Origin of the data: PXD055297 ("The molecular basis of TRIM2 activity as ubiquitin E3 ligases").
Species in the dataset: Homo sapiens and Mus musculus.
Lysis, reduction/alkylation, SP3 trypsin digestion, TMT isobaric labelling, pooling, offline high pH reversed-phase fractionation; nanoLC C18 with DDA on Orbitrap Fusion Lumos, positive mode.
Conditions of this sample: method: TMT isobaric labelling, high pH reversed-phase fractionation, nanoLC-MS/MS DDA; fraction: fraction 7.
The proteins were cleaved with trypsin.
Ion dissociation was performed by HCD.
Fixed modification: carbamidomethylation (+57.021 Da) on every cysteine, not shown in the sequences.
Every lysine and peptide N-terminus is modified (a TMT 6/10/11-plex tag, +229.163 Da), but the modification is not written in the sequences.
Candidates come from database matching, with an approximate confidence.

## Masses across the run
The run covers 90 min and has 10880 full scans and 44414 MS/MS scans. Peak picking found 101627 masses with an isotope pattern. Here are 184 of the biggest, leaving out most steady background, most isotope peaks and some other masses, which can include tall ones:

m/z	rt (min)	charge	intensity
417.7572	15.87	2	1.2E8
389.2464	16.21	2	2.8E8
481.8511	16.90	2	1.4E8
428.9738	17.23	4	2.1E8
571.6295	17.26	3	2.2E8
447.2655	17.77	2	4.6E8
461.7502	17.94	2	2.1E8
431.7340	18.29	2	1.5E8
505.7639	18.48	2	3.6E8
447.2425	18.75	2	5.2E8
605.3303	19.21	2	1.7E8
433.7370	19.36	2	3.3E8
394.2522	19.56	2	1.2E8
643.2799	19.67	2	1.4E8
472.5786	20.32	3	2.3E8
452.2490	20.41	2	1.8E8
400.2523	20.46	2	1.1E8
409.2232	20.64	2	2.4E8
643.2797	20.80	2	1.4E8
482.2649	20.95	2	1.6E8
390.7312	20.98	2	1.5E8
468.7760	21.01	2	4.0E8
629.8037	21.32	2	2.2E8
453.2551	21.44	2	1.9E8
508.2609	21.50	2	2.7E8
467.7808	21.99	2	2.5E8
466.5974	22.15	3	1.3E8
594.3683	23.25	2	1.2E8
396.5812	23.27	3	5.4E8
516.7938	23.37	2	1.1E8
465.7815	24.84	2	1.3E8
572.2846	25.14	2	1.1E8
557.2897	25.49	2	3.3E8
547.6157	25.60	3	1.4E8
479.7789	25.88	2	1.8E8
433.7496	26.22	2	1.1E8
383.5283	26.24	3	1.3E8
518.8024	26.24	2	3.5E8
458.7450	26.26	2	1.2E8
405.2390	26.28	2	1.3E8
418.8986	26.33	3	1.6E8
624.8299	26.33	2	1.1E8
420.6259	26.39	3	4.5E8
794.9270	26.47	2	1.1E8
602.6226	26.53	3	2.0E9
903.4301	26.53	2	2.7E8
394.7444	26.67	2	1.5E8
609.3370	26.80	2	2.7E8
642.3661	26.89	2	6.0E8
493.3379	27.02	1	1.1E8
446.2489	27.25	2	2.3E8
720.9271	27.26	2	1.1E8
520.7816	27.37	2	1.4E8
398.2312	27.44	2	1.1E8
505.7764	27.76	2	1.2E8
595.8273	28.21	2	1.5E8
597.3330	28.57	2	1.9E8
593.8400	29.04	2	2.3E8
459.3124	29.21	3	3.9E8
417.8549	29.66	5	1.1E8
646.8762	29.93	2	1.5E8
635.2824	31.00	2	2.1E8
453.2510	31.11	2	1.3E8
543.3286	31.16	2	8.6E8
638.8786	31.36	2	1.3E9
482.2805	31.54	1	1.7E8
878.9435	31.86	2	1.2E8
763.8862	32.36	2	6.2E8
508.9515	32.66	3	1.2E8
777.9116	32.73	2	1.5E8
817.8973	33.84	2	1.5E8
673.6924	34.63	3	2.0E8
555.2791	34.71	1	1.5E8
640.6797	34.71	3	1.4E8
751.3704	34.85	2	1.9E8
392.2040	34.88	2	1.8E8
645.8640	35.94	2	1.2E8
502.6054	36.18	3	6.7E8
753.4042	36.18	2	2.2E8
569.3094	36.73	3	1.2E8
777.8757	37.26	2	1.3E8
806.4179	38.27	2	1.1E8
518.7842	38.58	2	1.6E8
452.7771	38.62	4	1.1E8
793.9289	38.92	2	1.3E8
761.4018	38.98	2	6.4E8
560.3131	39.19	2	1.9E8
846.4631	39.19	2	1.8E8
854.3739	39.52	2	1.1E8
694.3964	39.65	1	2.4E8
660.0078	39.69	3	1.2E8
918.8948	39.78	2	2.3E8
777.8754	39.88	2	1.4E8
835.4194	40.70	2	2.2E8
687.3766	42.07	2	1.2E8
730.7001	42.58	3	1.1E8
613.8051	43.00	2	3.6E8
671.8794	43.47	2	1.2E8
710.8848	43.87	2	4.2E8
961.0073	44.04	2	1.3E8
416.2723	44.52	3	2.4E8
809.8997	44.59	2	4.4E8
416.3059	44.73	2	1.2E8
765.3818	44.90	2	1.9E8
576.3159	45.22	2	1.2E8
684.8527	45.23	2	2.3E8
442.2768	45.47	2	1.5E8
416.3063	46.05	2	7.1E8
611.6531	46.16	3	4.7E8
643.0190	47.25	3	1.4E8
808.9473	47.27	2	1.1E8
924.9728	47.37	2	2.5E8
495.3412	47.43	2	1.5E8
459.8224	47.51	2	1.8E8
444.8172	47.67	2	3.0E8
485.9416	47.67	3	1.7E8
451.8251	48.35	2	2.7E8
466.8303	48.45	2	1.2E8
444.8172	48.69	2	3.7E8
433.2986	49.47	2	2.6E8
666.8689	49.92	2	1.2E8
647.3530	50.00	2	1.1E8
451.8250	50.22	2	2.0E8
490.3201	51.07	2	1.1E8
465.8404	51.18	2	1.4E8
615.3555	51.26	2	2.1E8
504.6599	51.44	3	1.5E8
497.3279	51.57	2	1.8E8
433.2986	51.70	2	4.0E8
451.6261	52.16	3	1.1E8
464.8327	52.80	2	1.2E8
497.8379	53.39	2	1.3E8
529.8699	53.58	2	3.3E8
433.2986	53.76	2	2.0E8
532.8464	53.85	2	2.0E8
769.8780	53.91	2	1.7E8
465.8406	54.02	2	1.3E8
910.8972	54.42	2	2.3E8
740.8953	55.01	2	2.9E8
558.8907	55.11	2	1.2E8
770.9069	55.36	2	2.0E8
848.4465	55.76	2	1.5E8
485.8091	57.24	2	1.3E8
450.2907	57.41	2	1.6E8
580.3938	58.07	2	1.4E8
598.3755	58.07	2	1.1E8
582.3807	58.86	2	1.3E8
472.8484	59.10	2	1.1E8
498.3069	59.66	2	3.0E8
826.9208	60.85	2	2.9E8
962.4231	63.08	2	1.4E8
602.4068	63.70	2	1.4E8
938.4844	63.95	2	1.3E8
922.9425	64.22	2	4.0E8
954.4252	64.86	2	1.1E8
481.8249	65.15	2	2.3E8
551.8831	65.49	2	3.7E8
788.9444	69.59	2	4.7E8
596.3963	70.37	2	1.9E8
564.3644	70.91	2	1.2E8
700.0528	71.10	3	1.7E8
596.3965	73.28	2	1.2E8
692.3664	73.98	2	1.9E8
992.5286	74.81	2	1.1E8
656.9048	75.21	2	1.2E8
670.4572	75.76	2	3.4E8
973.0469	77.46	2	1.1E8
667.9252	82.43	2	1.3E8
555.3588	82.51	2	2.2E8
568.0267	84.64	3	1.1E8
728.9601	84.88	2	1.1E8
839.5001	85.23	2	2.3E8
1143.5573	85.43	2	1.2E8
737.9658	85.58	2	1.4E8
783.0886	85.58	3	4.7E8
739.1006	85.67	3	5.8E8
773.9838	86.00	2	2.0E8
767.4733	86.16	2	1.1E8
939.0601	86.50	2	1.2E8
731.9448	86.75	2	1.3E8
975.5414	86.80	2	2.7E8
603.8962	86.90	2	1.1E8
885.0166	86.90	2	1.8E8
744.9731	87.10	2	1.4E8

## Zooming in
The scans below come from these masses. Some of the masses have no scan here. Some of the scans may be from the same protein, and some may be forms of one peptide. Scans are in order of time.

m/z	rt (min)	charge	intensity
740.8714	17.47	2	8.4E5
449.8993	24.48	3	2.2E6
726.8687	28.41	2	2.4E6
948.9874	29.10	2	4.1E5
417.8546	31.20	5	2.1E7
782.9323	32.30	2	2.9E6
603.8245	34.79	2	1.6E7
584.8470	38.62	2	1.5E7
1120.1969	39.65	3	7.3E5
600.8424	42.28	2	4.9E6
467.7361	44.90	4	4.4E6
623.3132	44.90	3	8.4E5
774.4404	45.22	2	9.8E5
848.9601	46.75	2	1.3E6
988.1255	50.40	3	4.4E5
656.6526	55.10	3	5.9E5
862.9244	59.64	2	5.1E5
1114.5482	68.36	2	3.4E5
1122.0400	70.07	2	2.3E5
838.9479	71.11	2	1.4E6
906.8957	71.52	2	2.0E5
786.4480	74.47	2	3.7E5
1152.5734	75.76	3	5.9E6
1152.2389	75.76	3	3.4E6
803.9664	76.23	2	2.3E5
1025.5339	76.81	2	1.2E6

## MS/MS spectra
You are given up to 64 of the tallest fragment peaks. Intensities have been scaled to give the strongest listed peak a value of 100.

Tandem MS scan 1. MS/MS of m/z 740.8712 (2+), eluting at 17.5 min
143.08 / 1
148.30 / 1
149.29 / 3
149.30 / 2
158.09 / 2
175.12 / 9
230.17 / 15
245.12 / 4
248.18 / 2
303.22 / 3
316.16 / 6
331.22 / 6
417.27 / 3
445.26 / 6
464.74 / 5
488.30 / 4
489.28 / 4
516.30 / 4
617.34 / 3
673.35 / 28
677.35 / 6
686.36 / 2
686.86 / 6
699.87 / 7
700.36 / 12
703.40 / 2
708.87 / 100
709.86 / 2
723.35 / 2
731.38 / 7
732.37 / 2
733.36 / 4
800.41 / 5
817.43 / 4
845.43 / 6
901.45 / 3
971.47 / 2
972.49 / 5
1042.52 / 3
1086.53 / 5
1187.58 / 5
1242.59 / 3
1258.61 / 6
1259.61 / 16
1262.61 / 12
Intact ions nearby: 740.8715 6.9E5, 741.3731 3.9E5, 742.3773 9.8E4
Interpretation: TNATNNM(+15.99)NLSR - 0.99
Source protein: E3 ubiquitin-protein ligase HECTD1 (Hectd1, Q69ZR2)
Assignments: prec-CH4SO++ = 708.87 | whole tag = 230.17 | y1 = 175.12 | b5 = 731.38 | b6 = 845.43 | b1 = 331.22 | b2 = 445.26 | y10-CH4SO = 1086.53 | y4 = 489.28 | y2-NH3 = 245.12 | a3 = 488.30 | b3 = 516.30 | a6 = 817.43 | b4 = 617.34 | y8-CH4SO = 901.45 | a2 = 417.27 | a1 = 303.22 | prec-NH3++ = 732.37 | y1-NH3 = 158.09

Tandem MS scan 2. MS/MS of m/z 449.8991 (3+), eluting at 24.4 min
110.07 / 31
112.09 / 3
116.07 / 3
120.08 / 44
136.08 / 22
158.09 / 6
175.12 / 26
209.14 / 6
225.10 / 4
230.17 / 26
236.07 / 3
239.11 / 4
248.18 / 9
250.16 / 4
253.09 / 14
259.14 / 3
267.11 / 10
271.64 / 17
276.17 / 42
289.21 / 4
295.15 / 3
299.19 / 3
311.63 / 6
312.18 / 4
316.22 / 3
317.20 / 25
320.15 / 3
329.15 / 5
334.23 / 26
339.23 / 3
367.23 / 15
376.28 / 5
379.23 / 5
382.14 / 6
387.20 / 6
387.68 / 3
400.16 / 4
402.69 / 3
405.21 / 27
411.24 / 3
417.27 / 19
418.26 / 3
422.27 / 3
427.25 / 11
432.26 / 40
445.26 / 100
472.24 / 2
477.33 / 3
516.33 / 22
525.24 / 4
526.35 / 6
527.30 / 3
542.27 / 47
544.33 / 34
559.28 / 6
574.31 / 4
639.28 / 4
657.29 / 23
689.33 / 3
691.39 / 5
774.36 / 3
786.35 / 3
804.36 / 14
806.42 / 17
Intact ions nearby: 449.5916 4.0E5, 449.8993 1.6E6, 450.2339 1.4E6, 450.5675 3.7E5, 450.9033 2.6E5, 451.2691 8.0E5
Interpretation: SQVFDHETR - 0.99
Source protein: Probable RNA-binding protein 19 (Rbm19, Q8R3C6)
Assignments: b2 = 445.26 | y4 = 542.27 | imm. F = 120.08 | y2 = 276.17 | b3 = 544.33 | imm. H = 110.07 | y3 = 405.21 | y1 = 175.12 | whole tag = 230.17 | b1 = 317.20 | y5 = 657.29 | a3 = 516.33 | a2 = 417.27 | y4++ = 271.64 | b5 = 806.42 | int(DH) = 253.09 | y6 = 804.36 | b2-H2O = 427.25 | int(HE) = 267.11 | y3-H2O = 387.20 | y1-NH3 = 158.09 | int(DHE) = 382.14 | y5++ = 329.15 | b4 = 691.39 | a1 = 289.21 | int(FDH) = 400.16 | y5-H2O = 639.28 | int(HE-CO) = 239.11 | y4-NH3 = 525.24 | int(DH-CO) = 225.10 | y5-H2O++ = 320.15 | y2-NH3 = 259.14 | y6-H2O = 786.35 | y6++ = 402.69 | imm. R-NH3 = 112.09 | b3-NH3 = 527.30 | b6++ = 472.24

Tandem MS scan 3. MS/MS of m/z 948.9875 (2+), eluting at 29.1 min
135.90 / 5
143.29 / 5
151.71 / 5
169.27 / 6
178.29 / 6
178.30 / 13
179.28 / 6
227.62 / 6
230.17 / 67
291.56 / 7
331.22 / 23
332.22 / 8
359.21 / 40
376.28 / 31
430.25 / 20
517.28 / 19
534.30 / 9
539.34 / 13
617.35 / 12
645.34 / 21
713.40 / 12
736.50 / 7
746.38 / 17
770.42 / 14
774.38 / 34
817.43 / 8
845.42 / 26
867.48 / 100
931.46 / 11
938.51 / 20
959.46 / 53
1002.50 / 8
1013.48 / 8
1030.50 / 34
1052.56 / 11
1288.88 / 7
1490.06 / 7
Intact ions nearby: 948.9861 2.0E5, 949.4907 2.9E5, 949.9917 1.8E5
Interpretation: EASQEANAPGSSYK - 0.99
Source protein: Probable RNA-binding protein 19 (Rbm19, Q8R3C6)
Assignments: y6 = 867.48 | whole tag = 230.17 | b7 = 959.46 | b1 = 359.21 | b8 = 1030.50 | b5 = 774.38 | y1 = 376.28 | b6 = 845.42 | a1 = 331.22 | b4 = 645.34 | b2 = 430.25 | y7 = 938.51 | b3 = 517.28 | a5 = 746.38 | y5 = 770.42 | y2 = 539.34 | y4 = 713.40 | a7 = 931.46 | y8 = 1052.56 | b8-NH3 = 1013.48 | a8 = 1002.50

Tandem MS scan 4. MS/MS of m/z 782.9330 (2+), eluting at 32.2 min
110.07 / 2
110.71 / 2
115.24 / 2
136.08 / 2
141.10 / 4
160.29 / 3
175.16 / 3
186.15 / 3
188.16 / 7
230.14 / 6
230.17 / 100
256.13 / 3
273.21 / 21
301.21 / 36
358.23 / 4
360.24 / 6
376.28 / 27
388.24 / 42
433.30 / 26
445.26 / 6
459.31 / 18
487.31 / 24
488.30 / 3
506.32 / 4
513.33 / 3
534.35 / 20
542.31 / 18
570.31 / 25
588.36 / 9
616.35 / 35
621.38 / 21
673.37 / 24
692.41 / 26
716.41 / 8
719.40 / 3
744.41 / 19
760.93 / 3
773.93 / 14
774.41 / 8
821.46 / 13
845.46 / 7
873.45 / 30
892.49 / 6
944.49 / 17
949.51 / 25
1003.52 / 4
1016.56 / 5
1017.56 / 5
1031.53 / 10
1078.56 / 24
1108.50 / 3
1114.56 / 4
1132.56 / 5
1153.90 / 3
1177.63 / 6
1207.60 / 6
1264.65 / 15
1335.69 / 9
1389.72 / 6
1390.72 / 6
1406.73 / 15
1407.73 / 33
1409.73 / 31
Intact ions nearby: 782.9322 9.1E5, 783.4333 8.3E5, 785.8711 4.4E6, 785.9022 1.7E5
Interpretation: ASVEGAEASTGK - 0.99
Source protein: Probable RNA-binding protein 19 (Rbm19, Q8R3C6)
Assignments: whole tag = 230.17 | b2 = 388.24 | b1 = 301.21 | b4 = 616.35 | b7 = 873.45 | y1 = 376.28 | y2 = 433.30 | y5 = 692.41 | y8 = 949.51 | b5 = 673.37 | y9 = 1078.56 | b3 = 487.31 | a1 = 273.21 | y4 = 621.38 | y3 = 534.35 | b6 = 744.41 | a3 = 459.31 | b8 = 944.49 | y11 = 1264.65 | prec-H2O++ = 773.93 | y6 = 821.46 | b9 = 1031.53 | a4 = 588.36 | a6 = 716.41 | prec-NH3++ = 774.41 | a7 = 845.46 | y10 = 1177.63 | y7 = 892.49 | a2 = 360.24 | b10-H2O = 1114.56

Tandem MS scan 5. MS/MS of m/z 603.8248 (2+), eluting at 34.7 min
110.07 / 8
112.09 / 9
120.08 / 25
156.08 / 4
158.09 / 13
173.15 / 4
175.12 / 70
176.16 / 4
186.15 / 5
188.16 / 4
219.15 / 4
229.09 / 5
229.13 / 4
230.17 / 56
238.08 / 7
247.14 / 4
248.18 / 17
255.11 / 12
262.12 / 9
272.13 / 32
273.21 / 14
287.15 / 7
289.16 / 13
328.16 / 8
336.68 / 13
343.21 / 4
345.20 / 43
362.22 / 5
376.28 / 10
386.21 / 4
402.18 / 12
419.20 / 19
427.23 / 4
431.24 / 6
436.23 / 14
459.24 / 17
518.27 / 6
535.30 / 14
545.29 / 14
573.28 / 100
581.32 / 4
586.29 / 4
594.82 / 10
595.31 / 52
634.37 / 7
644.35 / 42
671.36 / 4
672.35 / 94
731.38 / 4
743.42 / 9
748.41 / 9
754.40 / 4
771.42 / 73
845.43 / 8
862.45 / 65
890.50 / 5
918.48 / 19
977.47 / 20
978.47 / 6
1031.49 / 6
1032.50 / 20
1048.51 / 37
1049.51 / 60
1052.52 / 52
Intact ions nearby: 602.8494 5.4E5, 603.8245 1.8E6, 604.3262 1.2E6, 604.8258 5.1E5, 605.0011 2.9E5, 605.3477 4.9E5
Interpretation: DNNVVFNR - 0.99
Source protein: Mitochondrial import inner membrane translocase subunit TIM44 (Timm44, O35857)
Assignments: b3 = 573.28 | b4 = 672.35 | b5 = 771.42 | y1 = 175.12 | y7 = 862.45 | whole tag = 230.17 | prec-NH3++ = 595.31 | b1 = 345.20 | a4 = 644.35 | y2-NH3 = 272.13 | imm. F = 120.08 | b6 = 918.48 | y3-NH3 = 419.20 | b2 = 459.24 | a3 = 545.29 | y4 = 535.30 | y3 = 436.23 | y2 = 289.16 | y1-NH3 = 158.09 | prec-H2O++ = 594.82 | int(FN) = 262.12 | imm. R-NH3 = 112.09 | a5 = 743.42 | y6 = 748.41 | y7-NH3 = 845.43 | int(NNV) = 328.16 | y5 = 634.37 | y4-NH3 = 518.27 | a2 = 431.24 | int(NN) = 229.09 | y6-NH3 = 731.38 | int(NNVV) = 427.23 | int(VF) = 247.14 | int(VF-CO) = 219.15

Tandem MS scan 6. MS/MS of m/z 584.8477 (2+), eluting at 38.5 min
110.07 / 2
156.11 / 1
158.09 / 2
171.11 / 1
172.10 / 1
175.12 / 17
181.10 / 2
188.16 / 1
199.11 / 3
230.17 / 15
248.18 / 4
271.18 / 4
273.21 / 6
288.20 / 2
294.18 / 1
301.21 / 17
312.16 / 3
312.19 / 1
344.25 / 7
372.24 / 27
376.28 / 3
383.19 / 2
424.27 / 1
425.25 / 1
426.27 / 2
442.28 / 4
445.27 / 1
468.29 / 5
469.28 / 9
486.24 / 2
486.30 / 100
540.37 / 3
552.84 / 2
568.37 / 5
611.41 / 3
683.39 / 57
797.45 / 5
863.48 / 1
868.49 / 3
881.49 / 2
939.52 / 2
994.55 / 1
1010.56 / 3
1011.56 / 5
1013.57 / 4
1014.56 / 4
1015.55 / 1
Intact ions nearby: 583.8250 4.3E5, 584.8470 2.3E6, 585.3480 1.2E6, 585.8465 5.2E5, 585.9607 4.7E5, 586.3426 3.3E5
Interpretation: AAPVDPTLR - 0.99
Source protein: Parafibromin (Cdc73, Q8JZM7)
Assignments: y4 = 486.30 | b5 = 683.39 | b2 = 372.24 | b1 = 301.21 | y1 = 175.12 | whole tag = 230.17 | y4-NH3 = 469.28 | a2 = 344.25 | a1 = 273.21 | y4-H2O = 468.29 | b4 = 568.37 | y7 = 797.45 | y2-NH3 = 271.18 | int(PVD) = 312.16 | a4 = 540.37 | y8 = 868.49 | int(PT) = 199.11 | y1-NH3 = 158.09 | y2 = 288.20 | int(PT-H2O) = 181.10 | b7 = 881.49 | int(APVD) = 383.19 | int(PTL-H2O) = 294.18 | int(PT-CO) = 171.11 | b7-H2O = 863.48 | int(PTL) = 312.19

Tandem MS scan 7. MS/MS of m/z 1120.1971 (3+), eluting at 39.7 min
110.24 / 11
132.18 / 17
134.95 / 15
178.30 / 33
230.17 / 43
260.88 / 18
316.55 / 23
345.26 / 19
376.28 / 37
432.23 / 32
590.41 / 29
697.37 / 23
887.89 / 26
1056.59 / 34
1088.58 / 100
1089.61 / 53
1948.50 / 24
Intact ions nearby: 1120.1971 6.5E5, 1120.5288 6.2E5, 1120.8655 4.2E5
Interpretation: no peptide assigned

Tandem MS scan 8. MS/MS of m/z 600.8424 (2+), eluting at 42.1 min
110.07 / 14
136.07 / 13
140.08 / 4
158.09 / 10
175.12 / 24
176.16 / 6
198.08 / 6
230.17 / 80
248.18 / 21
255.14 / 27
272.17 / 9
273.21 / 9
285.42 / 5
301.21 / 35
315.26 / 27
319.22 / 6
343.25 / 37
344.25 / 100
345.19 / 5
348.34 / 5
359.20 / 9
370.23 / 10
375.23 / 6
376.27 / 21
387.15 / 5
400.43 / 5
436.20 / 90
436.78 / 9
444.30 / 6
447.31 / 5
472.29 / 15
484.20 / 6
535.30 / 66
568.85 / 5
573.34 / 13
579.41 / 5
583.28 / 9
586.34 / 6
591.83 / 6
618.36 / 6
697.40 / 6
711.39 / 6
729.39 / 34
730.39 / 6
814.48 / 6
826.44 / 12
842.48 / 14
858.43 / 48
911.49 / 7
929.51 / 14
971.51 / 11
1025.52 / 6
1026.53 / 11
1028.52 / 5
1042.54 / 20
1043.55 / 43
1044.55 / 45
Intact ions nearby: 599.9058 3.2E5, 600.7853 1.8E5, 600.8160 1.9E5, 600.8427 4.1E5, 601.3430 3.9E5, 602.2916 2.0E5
Interpretation: LEEQLSPR - 0.99
Source protein: Myelin transcription factor 1-like protein (Myt1l, P97500)
Assignments: whole tag = 230.17 | y7 = 858.43 | b1 = 343.25 | b4 = 729.39 | y2-NH3 = 255.14 | a1 = 315.26 | y1 = 175.12 | b2 = 472.29 | b5 = 842.48 | b6 = 929.51 | a3 = 573.34 | y1-NH3 = 158.09 | y2 = 272.17 | y3 = 359.20 | b6-H2O = 911.49 | a2 = 444.30 | prec-H2O++ = 591.83 | a5 = 814.48 | int(EEQ) = 387.15

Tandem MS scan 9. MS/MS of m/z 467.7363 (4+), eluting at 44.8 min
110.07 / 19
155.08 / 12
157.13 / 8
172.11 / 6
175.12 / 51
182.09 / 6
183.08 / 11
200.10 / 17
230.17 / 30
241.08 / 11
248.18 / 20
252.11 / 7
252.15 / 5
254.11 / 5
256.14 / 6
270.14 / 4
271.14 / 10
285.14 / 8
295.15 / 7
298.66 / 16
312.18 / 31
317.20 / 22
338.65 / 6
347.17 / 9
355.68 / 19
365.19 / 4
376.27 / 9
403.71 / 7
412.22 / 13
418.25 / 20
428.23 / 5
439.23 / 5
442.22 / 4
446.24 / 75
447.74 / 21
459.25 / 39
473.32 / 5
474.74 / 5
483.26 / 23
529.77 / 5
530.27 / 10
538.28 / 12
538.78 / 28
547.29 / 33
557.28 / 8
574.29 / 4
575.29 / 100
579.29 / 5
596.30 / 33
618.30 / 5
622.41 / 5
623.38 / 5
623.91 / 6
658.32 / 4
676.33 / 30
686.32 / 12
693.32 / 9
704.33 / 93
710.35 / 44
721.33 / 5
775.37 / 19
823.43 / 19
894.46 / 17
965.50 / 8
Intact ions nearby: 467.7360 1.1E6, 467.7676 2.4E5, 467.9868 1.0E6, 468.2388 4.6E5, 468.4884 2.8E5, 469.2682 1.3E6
Interpretation: SEEEAQAALNHFHR - 0.99
Source protein: Probable RNA-binding protein 19 (Rbm19, Q8R3C6)
Assignments: b3 = 575.29 | b4 = 704.33 | b2 = 446.24 | y1 = 175.12 | y5 = 710.35 | y3 = 459.25 | y9++ = 547.29 | y4 = 596.30 | y2 = 312.18 | whole tag = 230.17 | a4 = 676.33 | y9-NH3++ = 538.78 | y8++ = 483.26 | b1 = 317.20 | y7++ = 447.74 | a2 = 418.25 | b5 = 775.37 | y6 = 823.43 | imm. H = 110.07 | y5++ = 355.68 | int(AQ) = 200.10 | y7 = 894.46 | y4++ = 298.66 | y6++ = 412.22 | b4-H2O = 686.32 | int(AQA) = 271.14 | y5-NH3 = 693.32 | y5-NH3++ = 347.17 | y8 = 965.50 | int(HF) = 285.14 | b3-H2O = 557.28 | y6-NH3++ = 403.71 | int(NH) = 252.11 | y2-NH3 = 295.15 | int(AQ-CO) = 172.11 | y7-NH3++ = 439.23 | b2-H2O = 428.23 | y8-NH3++ = 474.74 | y9+++ = 365.19 | y10-NH3++ = 574.29 | y3-NH3 = 442.22

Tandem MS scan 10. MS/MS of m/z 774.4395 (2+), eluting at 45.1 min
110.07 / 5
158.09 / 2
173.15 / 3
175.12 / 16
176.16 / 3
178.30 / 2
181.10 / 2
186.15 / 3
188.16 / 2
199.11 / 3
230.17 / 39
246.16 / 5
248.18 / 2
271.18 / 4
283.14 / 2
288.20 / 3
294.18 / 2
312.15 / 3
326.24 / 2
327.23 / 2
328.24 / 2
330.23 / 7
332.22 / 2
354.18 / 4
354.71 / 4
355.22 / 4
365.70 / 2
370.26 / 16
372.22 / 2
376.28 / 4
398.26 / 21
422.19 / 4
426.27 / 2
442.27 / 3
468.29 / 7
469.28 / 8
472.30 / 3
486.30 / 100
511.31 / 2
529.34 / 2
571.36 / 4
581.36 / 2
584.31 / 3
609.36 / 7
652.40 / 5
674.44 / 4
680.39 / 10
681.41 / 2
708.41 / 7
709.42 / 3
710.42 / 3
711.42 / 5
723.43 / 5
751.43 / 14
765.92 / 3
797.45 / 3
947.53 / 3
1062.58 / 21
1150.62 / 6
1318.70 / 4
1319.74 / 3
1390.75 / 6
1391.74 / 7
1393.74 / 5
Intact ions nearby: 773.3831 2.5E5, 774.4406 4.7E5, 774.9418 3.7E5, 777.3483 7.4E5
Relative to scan 6, this peptide measures about 379.18 Da heavier. Shared peaks include scan 6's y1, y2, y4 and y7. Shifted by that mass: scan 6's b1 to 680.39 (b5 here), b2 to 751.43 (b6 here), b5 to 1062.58 (b9 here).
Interpretation: PAPNAAPVDPTLR - 0.99
Source protein: Parafibromin (Cdc73, Q8JZM7)
Assignments: y4 = 486.30 | whole tag = 230.17 | b2 = 398.26 | b9 = 1062.58 | y1 = 175.12 | a2 = 370.26 | b6 = 751.43 | b5 = 680.39 | y4-NH3 = 469.28 | b4 = 609.36 | y4-H2O = 468.29 | y11 = 1150.62 | a5 = 652.40 | a6 = 723.43 | y2-NH3 = 271.18 | int(APNA) = 354.18 | y2 = 288.20 | y7 = 797.45 | int(PT) = 199.11 | int(PVD) = 312.15 | y5-NH3 = 584.31 | prec-NH3++ = 765.92 | b1 = 327.23 | y3-NH3 = 372.22 | y1-NH3 = 158.09 | a4 = 581.36 | int(PT-H2O) = 181.10 | int(APN) = 283.14

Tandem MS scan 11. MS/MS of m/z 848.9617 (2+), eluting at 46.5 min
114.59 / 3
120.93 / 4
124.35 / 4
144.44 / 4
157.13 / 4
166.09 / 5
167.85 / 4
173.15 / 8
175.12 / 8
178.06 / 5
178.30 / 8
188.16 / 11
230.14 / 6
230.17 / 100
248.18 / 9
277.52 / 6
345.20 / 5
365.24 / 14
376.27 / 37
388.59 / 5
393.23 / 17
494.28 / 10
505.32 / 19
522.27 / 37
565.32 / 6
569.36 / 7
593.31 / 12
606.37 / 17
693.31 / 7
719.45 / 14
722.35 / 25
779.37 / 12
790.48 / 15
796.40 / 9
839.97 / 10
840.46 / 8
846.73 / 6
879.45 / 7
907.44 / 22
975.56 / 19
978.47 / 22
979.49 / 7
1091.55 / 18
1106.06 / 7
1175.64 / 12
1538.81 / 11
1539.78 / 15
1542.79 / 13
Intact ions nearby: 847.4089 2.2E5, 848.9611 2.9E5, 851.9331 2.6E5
Interpretation: YEAEGQALTEK - 0.99
Source protein: Protein bicaudal D homolog 2 (Bicd2, Q921C5)
Assignments: whole tag = 230.17 | y1 = 376.27 | b2 = 522.27 | b4 = 722.35 | b7 = 978.47 | b6 = 907.44 | y7 = 975.56 | y2 = 505.32 | b8 = 1091.55 | b1 = 393.23 | y3 = 606.37 | y5 = 790.48 | y4 = 719.45 | a1 = 365.24 | y9 = 1175.64 | b5 = 779.37 | b3 = 593.31 | a2 = 494.28 | a3 = 565.32

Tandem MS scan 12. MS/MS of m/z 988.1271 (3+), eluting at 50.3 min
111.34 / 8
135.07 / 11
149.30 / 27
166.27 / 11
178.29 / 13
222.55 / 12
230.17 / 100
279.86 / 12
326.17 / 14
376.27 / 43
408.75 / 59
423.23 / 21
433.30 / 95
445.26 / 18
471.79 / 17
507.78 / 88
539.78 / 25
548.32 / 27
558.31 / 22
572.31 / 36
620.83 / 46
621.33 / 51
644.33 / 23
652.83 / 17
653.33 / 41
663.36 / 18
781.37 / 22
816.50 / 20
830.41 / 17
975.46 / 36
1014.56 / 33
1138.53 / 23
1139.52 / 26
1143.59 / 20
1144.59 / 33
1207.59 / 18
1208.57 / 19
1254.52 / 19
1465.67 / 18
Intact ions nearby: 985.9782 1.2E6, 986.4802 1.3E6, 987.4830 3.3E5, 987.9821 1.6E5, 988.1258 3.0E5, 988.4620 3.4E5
Interpretation: not identified

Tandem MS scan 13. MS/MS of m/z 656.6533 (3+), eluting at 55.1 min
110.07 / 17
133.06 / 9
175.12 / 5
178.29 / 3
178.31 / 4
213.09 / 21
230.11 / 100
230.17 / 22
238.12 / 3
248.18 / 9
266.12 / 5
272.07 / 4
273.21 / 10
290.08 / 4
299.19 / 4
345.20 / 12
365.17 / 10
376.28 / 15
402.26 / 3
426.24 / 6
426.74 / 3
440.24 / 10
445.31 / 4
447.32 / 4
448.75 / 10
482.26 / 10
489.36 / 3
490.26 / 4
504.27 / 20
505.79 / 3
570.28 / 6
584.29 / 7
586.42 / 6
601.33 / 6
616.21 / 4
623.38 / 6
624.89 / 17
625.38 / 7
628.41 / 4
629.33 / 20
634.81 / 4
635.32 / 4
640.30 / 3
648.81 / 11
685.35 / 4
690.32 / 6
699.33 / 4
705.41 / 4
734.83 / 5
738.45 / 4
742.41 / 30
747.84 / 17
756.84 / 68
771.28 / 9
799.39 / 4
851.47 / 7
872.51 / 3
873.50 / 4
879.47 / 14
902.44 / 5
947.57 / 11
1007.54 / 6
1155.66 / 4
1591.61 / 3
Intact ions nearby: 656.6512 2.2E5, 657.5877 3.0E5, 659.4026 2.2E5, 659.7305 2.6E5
Interpretation: DHFLHQCETDIIPN - 0.99
Source protein: Mitochondrial import inner membrane translocase subunit TIM44 (Timm44, O35857)
Assignments: y2 = 230.11 | b10++ = 756.84 | b4 = 742.41 | whole tag = 230.17 | y2-NH3 = 213.09 | b6++ = 504.27 | b3 = 629.33 | b10-H2O++ = 747.84 | imm. H = 110.07 | b5 = 879.47 | b1 = 345.20 | b8++ = 648.81 | b5++ = 440.24 | b2 = 482.26 | y1 = 133.06 | b7++ = 584.29 | a5 = 851.47 | b9-H2O++ = 690.32 | a3 = 601.33 | int(HQ) = 266.12 | b9++ = 699.33

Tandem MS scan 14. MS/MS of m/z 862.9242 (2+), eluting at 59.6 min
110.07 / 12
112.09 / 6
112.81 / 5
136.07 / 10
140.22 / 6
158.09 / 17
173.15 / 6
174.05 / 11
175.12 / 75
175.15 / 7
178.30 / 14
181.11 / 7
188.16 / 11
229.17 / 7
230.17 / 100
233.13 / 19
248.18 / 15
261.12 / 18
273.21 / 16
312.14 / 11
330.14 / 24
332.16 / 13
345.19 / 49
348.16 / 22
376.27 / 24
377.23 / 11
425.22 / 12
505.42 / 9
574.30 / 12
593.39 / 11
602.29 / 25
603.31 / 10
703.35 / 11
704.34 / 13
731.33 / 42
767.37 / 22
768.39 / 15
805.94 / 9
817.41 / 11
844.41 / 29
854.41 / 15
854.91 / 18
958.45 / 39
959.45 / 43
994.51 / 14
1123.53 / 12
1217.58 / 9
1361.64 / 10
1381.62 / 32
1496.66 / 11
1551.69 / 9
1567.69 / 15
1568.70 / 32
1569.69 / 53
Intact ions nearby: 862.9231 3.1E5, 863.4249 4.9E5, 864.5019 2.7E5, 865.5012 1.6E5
Interpretation: DQEELNPYAAW(+3.99)R - 0.90
Source protein: Mitochondrial import inner membrane translocase subunit TIM44 (Timm44, O35857)
Assignments: whole tag = 230.17 | y1 = 175.12 | b1 = 345.19 | b6 iso1 = 959.45 | b4 = 731.33 | b6 = 958.45 | b5 = 844.41 | b3 = 602.29 | y6 = 767.37 | y2-NH3 = 348.16 | prec-NH3++ iso1 = 854.91 | y1-NH3 = 158.09 | prec-NH3++ = 854.41 | y8 = 994.51 | int(PYA) = 332.16 | a3 = 574.30 | y9 = 1123.53 | imm. Y = 136.07 | imm. R-NH3 = 112.09

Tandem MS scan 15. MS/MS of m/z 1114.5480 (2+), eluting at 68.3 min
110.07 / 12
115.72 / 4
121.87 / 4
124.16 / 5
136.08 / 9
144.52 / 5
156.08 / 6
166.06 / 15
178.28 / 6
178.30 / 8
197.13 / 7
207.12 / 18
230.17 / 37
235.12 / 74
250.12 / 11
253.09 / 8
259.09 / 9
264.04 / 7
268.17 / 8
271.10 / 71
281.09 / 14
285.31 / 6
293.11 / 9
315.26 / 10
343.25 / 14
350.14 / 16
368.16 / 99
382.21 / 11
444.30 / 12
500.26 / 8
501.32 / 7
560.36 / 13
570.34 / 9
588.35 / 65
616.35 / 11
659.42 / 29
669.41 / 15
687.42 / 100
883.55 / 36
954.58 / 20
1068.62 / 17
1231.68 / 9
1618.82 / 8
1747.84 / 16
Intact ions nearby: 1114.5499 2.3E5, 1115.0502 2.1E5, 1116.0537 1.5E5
Interpretation: LTGSVPVANYEEEELPHD - 0.99
Source protein: Selenoprotein N (Selenon, D3Z2R5)
Assignments: b5 = 687.42 | y3 = 368.16 | int(PH) = 235.12 | y2 = 271.10 | b4 = 588.35 | whole tag = 230.17 | b7 = 883.55 | a5 = 659.42 | b8 = 954.58 | int(PH-CO) = 207.12 | b9 = 1068.62 | b14 = 1747.84 | y3-H2O = 350.14 | b5-H2O = 669.41 | b1 = 343.25 | a4 = 560.36 | b2 = 444.30 | imm. H = 110.07 | int(PVAN) = 382.21 | a1 = 315.26 | int(YE) = 293.11 | b10 = 1231.68 | int(EE) = 259.09 | b4-H2O = 570.34 | imm. Y = 136.08 | int(PVA) = 268.17 | b13 = 1618.82 | y2-H2O = 253.09 | int(VP) = 197.13 | b3 = 501.32

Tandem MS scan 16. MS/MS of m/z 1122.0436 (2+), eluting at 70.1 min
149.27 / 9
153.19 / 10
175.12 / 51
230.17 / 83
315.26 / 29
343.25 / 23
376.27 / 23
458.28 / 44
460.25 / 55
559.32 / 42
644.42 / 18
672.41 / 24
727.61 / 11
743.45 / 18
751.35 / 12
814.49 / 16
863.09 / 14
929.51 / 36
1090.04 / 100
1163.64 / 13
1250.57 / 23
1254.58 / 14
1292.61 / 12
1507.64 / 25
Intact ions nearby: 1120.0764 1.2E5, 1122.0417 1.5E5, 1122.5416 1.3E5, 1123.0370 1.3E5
Interpretation: IDTIAADESFTQM(+15.99)DLGDR - 0.90
Source protein: Ephrin type-A receptor 6 (Epha6, Q62413) (or a close relative)
Assignments: prec-CH4SO++ = 1090.04 | whole tag = 230.17 | y4 = 460.25 | y1 = 175.12 | b2 = 458.28 | b3 = 559.32 | b7 = 929.51 | a1 = 315.26 | b4 = 672.41 | b1 = 343.25 | b5 = 743.45 | a4 = 644.42 | b6 = 814.49

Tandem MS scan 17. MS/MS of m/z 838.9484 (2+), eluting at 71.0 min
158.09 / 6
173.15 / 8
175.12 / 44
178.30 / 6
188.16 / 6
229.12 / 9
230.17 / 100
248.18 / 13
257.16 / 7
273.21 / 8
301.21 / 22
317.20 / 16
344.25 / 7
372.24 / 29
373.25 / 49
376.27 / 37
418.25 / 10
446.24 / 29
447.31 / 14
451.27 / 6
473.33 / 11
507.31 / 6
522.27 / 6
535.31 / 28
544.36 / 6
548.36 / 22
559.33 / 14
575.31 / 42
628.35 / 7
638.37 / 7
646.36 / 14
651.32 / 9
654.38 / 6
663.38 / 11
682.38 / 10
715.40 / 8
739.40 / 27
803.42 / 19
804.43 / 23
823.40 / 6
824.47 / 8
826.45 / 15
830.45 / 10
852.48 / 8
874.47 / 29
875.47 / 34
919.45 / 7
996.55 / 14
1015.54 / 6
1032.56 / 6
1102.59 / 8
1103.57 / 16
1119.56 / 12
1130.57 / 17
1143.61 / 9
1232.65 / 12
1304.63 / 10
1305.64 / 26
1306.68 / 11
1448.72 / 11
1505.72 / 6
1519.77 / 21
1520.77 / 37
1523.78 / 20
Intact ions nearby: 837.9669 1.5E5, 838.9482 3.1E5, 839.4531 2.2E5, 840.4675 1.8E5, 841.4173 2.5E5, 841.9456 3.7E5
Interpretation: SELSLDLDSDVVR - 0.99
Source protein: Myelin transcription factor 1-like protein (Myt1l, P97500)
Assignments: whole tag = 230.17 | y3 = 373.25 | y1 = 175.12 | y5 = 575.31 | b2 = 446.24 | b6 = 874.47 | y7 = 803.42 | b1 = 317.20 | b3 = 559.33 | b4 = 646.36 | b10 = 1304.63 | a2 = 418.25 | y2-NH3 = 257.16 | b4-H2O = 628.35 | y1-NH3 = 158.09
Another precursor seems to contribute: AAYFGIYDTAK (2+, m/z 839.46): b2 = 372.24 | y1 = 376.27 | y2 = 447.31 | b3 = 535.31 | y3 = 548.36 | y4 = 663.38 | b4 = 682.38 | b5 = 739.40 | y5 = 826.45 | b6 = 852.48 | y7 = 996.55 | b7 = 1015.54 | b8 = 1130.57 | y9 = 1306.68

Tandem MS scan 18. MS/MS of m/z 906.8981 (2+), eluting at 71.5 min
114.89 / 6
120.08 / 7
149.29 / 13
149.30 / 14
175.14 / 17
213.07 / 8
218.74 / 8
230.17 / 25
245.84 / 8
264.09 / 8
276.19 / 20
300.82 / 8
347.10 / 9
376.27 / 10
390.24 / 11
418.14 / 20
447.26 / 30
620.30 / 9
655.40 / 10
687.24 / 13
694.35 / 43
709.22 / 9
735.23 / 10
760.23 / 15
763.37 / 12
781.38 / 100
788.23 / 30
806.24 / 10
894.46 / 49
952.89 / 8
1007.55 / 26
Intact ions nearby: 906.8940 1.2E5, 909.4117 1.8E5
Interpretation: unassigned

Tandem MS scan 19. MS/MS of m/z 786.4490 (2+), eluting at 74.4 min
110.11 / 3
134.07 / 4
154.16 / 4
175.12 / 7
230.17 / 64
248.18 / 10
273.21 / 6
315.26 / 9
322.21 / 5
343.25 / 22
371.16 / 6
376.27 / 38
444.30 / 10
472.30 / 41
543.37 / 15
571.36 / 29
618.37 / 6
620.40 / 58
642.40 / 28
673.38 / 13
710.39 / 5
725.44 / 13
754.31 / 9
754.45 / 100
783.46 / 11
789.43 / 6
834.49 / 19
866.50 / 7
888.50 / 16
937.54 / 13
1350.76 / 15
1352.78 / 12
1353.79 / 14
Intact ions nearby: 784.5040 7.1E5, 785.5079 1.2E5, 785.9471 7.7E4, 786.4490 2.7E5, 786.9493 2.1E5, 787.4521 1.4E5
Interpretation: LEVAM(+15.99)YPFK - 0.99
Source protein: Selenoprotein N (Selenon, D3Z2R5)
Assignments: prec-CH4SO++ = 754.45 | whole tag = 230.17 | y3 = 620.40 | b2 = 472.30 | y1 = 376.27 | b3 = 571.36 | b4 = 642.40 | b1 = 343.25 | b6-CH4SO = 888.50 | a3 = 543.37 | b5-CH4SO = 725.44 | y4 = 783.46 | a2 = 444.30 | a1 = 315.26 | y5-CH4SO = 866.50 | b5 = 789.43

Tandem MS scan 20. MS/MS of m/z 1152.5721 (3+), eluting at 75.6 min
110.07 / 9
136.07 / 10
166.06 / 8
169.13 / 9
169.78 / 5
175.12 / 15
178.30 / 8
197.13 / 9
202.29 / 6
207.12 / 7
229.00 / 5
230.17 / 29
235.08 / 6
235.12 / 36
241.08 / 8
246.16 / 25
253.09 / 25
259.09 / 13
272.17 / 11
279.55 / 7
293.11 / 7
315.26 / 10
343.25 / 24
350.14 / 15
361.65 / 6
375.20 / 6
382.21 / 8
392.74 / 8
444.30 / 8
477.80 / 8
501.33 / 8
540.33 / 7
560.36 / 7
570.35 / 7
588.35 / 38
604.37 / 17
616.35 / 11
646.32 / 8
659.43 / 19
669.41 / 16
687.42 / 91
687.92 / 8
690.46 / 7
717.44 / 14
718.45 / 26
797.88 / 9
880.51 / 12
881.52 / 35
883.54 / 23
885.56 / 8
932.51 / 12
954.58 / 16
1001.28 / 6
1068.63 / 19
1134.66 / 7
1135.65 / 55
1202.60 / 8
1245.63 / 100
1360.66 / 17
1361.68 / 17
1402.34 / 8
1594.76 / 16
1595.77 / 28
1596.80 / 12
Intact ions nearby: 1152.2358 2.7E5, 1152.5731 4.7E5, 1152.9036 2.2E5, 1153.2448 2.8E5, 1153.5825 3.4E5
Interpretation: LTGSVPVANYEEEELPHDPSEETLTIEAR selected as M+1 - 0.99
Source protein: Selenoprotein N (Selenon, D3Z2R5)
Assignments: y11 = 1245.63 | b5 = 687.42 | b4 = 588.35 | int(PH) = 235.12 | whole tag = 230.17 | y14 iso1 = 1595.77 | y2 = 246.16 | int(HD) = 253.09 | b1 = 343.25 | b7 = 883.54 | a5 = 659.43 | b9 = 1068.63 | y12 = 1360.66 | b5-H2O = 669.41 | y14 = 1594.76 | b8 = 954.58 | int(PHD) = 350.14 | y1 = 175.12 | int(EE) = 259.09 | y8 = 932.51 | a1 = 315.26 | imm. Y = 136.07 | imm. H = 110.07 | int(VP-CO) = 169.13 | int(VP) = 197.13 | y14++ = 797.88 | int(PVAN) = 382.21 | b3 = 501.33 | int(EE-H2O) = 241.08 | b2 = 444.30 | b4-H2O = 570.35 | a4 = 560.36 | int(YE) = 293.11 | int(PH-CO) = 207.12 | y3 = 375.20

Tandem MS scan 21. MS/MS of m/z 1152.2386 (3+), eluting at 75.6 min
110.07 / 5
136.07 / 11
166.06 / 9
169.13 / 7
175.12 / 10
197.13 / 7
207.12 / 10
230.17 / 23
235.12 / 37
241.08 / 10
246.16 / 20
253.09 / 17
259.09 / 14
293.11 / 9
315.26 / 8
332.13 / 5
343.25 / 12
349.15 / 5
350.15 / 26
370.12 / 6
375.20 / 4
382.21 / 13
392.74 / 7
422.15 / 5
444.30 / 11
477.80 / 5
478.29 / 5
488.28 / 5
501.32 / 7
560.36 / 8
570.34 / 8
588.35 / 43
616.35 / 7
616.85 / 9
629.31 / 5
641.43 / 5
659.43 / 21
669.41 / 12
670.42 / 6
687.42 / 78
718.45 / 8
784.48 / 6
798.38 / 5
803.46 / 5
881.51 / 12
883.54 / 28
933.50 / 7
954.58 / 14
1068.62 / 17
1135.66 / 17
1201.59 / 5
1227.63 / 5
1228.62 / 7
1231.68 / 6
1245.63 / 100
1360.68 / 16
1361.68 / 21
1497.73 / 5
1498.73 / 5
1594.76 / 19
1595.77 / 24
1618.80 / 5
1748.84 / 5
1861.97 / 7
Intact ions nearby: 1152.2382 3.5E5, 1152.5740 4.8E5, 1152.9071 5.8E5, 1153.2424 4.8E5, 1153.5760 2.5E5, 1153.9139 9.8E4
Against scan 15, this peptide measures about 1226.61 Da heavier. Recurring here: that scan's b3, b4, b5, b7, b8, b9, b10 and b13. Shifted by that mass: that scan's y2 to 1497.73 (y13 here), y3 to 1594.76 (y14 here).
Interpretation: LTGSVPVANYEEEELPHDPSEETLTIEAR - 0.99
Source protein: Selenoprotein N (Selenon, D3Z2R5)
Assignments: y11 = 1245.63 | b5 = 687.42 | b4 = 588.35 | int(PH) = 235.12 | b7 = 883.54 | int(PHD) = 350.15 | y14 iso1 = 1595.77 | whole tag = 230.17 | a5 = 659.43 | y12 iso1 = 1361.68 | y2 = 246.16 | y14 = 1594.76 | int(HD) = 253.09 | b9 = 1068.62 | y12 = 1360.68 | int(EE) = 259.09 | b8 = 954.58 | int(PVAN) = 382.21 | b5-H2O = 669.41 | b1 = 343.25 | imm. Y = 136.07 | b2 = 444.30 | int(PH-CO) = 207.12 | y1 = 175.12 | int(EE-H2O) = 241.08 | int(YE) = 293.11 | a1 = 315.26 | a4 = 560.36 | b4-H2O = 570.34 | int(VP) = 197.13 | y11-NH3 = 1228.62 | int(VP-CO) = 169.13 | b3 = 501.32 | b10 = 1231.68 | b6 = 784.48 | imm. H = 110.07 | y11-H2O = 1227.63 | y7 = 803.46 | int(YEE) = 422.15 | y13 iso1 = 1498.73 | y4 = 488.28 | b13 = 1618.80 | y13 = 1497.73 | int(ANY) = 349.15 | y3 = 375.20

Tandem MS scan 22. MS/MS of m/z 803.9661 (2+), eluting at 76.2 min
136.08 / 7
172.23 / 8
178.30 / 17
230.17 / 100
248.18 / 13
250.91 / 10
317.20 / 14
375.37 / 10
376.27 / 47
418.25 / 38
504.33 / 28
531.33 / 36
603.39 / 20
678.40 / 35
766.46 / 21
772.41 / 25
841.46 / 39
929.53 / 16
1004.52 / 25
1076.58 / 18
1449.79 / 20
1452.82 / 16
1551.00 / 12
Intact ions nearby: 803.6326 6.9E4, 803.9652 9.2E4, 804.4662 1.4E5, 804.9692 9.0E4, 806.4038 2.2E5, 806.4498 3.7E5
Interpretation: STIFYYVQK - 0.99
Source protein: E3 ubiquitin-protein ligase HECTD1 (Hectd1, Q69ZR2)
Assignments: whole tag = 230.17 | y1 = 376.27 | b5 = 841.46 | b2 = 418.25 | b3 = 531.33 | b4 = 678.40 | y2 = 504.33 | b6 = 1004.52 | y4 = 766.46 | y3 = 603.39 | y6 = 1076.58 | y5 = 929.53 | b1 = 317.20 | imm. Y = 136.08

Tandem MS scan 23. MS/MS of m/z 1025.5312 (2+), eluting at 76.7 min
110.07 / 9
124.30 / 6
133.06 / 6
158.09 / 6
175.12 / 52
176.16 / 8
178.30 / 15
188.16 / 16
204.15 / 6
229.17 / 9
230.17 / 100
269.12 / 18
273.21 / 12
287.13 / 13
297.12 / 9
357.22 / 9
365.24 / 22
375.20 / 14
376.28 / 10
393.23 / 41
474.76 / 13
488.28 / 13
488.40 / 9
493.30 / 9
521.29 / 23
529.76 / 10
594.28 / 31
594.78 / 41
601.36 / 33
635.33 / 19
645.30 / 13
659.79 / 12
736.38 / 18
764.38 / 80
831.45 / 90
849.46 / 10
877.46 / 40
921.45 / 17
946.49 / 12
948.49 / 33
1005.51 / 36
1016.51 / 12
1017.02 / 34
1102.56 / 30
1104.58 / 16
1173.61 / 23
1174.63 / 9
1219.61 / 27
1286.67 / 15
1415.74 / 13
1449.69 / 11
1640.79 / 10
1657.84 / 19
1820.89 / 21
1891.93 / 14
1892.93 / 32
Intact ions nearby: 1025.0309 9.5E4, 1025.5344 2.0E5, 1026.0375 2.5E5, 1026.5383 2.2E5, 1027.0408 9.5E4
Interpretation: YQNELAGVDTELLAER - 0.99
Source protein: Nonsense-mediated mRNA decay factor SMG5 (Smg5, Q6ZPY2)
Assignments: whole tag = 230.17 | y7 = 831.45 | b4 = 764.38 | y1 = 175.12 | b1 = 393.23 | b5 = 877.46 | b7 = 1005.51 | prec-NH3++ = 1017.02 | y5 = 601.36 | b6 = 948.49 | y10 = 1102.56 | b9 = 1219.61 | b2 = 521.29 | y11 = 1173.61 | a1 = 365.24 | b3 = 635.33 | y15 = 1657.84 | a4 = 736.38 | b8 = 1104.58 | y3 = 375.20 | y2-NH3 = 287.13 | y13 = 1415.74 | y4 = 488.28 | y8 = 946.49 | b11 = 1449.69 | y15-NH3 = 1640.79 | a2 = 493.30 | y1-NH3 = 158.09

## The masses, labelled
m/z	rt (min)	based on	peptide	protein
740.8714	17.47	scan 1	TNATNNM(+15.99)NLSR	Hectd1
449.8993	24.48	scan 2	SQVFDHETR	Rbm19
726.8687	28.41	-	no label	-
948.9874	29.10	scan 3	EASQEANAPGSSYK	Rbm19
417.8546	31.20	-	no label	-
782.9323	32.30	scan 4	ASVEGAEASTGK	Rbm19
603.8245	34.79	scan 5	DNNVVFNR	Timm44
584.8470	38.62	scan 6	AAPVDPTLR	Cdc73
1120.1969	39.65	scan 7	no label	-
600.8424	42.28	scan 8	LEEQLSPR	Myt1l
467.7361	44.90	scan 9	SEEEAQAALNHFHR	Rbm19
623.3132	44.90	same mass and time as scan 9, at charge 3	SEEEAQAALNHFHR	Rbm19
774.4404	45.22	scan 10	PAPNAAPVDPTLR	Cdc73
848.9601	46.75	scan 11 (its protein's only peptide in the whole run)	YEAEGQALTEK	Bicd2 (rests on one peptide)
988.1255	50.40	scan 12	no label	-
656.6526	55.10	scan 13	DHFLHQCETDIIPN	Timm44
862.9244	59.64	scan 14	DQEELNPYAAW(+3.99)R	Timm44
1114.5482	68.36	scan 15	LTGSVPVANYEEEELPHD	Selenon
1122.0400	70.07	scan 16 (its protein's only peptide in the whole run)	IDTIAADESFTQM(+15.99)DLGDR	Epha6 (or a close relative) (rests on one peptide)
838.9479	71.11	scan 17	SELSLDLDSDVVR	Myt1l
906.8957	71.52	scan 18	no label	-
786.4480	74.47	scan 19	LEVAM(+15.99)YPFK	Selenon
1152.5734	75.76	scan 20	LTGSVPVANYEEEELPHDPSEETLTIEAR selected as M+1	Selenon
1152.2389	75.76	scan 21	LTGSVPVANYEEEELPHDPSEETLTIEAR	Selenon
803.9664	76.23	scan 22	STIFYYVQK	Hectd1
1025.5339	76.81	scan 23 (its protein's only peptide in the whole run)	YQNELAGVDTELLAER	Smg5 (rests on one peptide)

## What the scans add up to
- Scans 1 and 22: 2 peptides of E3 ubiquitin-protein ligase HECTD1 (Hectd1, Q69ZR2). These scans cover residues 1563-1573 and 1846-1854 of its 2618 residues.
- Scans 2, 3, 4 and 9: 4 peptides of Probable RNA-binding protein 19 (Rbm19, Q8R3C6). These scans cover residues 51-64, 481-494, 534-542 and 692-703 of its 952 residues.
- Scans 5, 13 and 14: 3 peptides of Mitochondrial import inner membrane translocase subunit TIM44 (Timm44, O35857). These scans cover residues 250-257, 313-326 and 428-439 of its 452 residues.
- Scans 6 and 10: 2 peptides of Parafibromin (Cdc73, Q8JZM7). These scans cover residues 269-281 of its 531 residues.
- Scans 8 and 17: 2 peptides of Myelin transcription factor 1-like protein (Myt1l, P97500). These scans cover residues 248-260 and 386-393 of its 1187 residues.
- Scans 15, 19, 20 and 21: 3 peptides of Selenoprotein N (Selenon, D3Z2R5). These scans cover residues 99-127 and 384-392 of its 557 residues.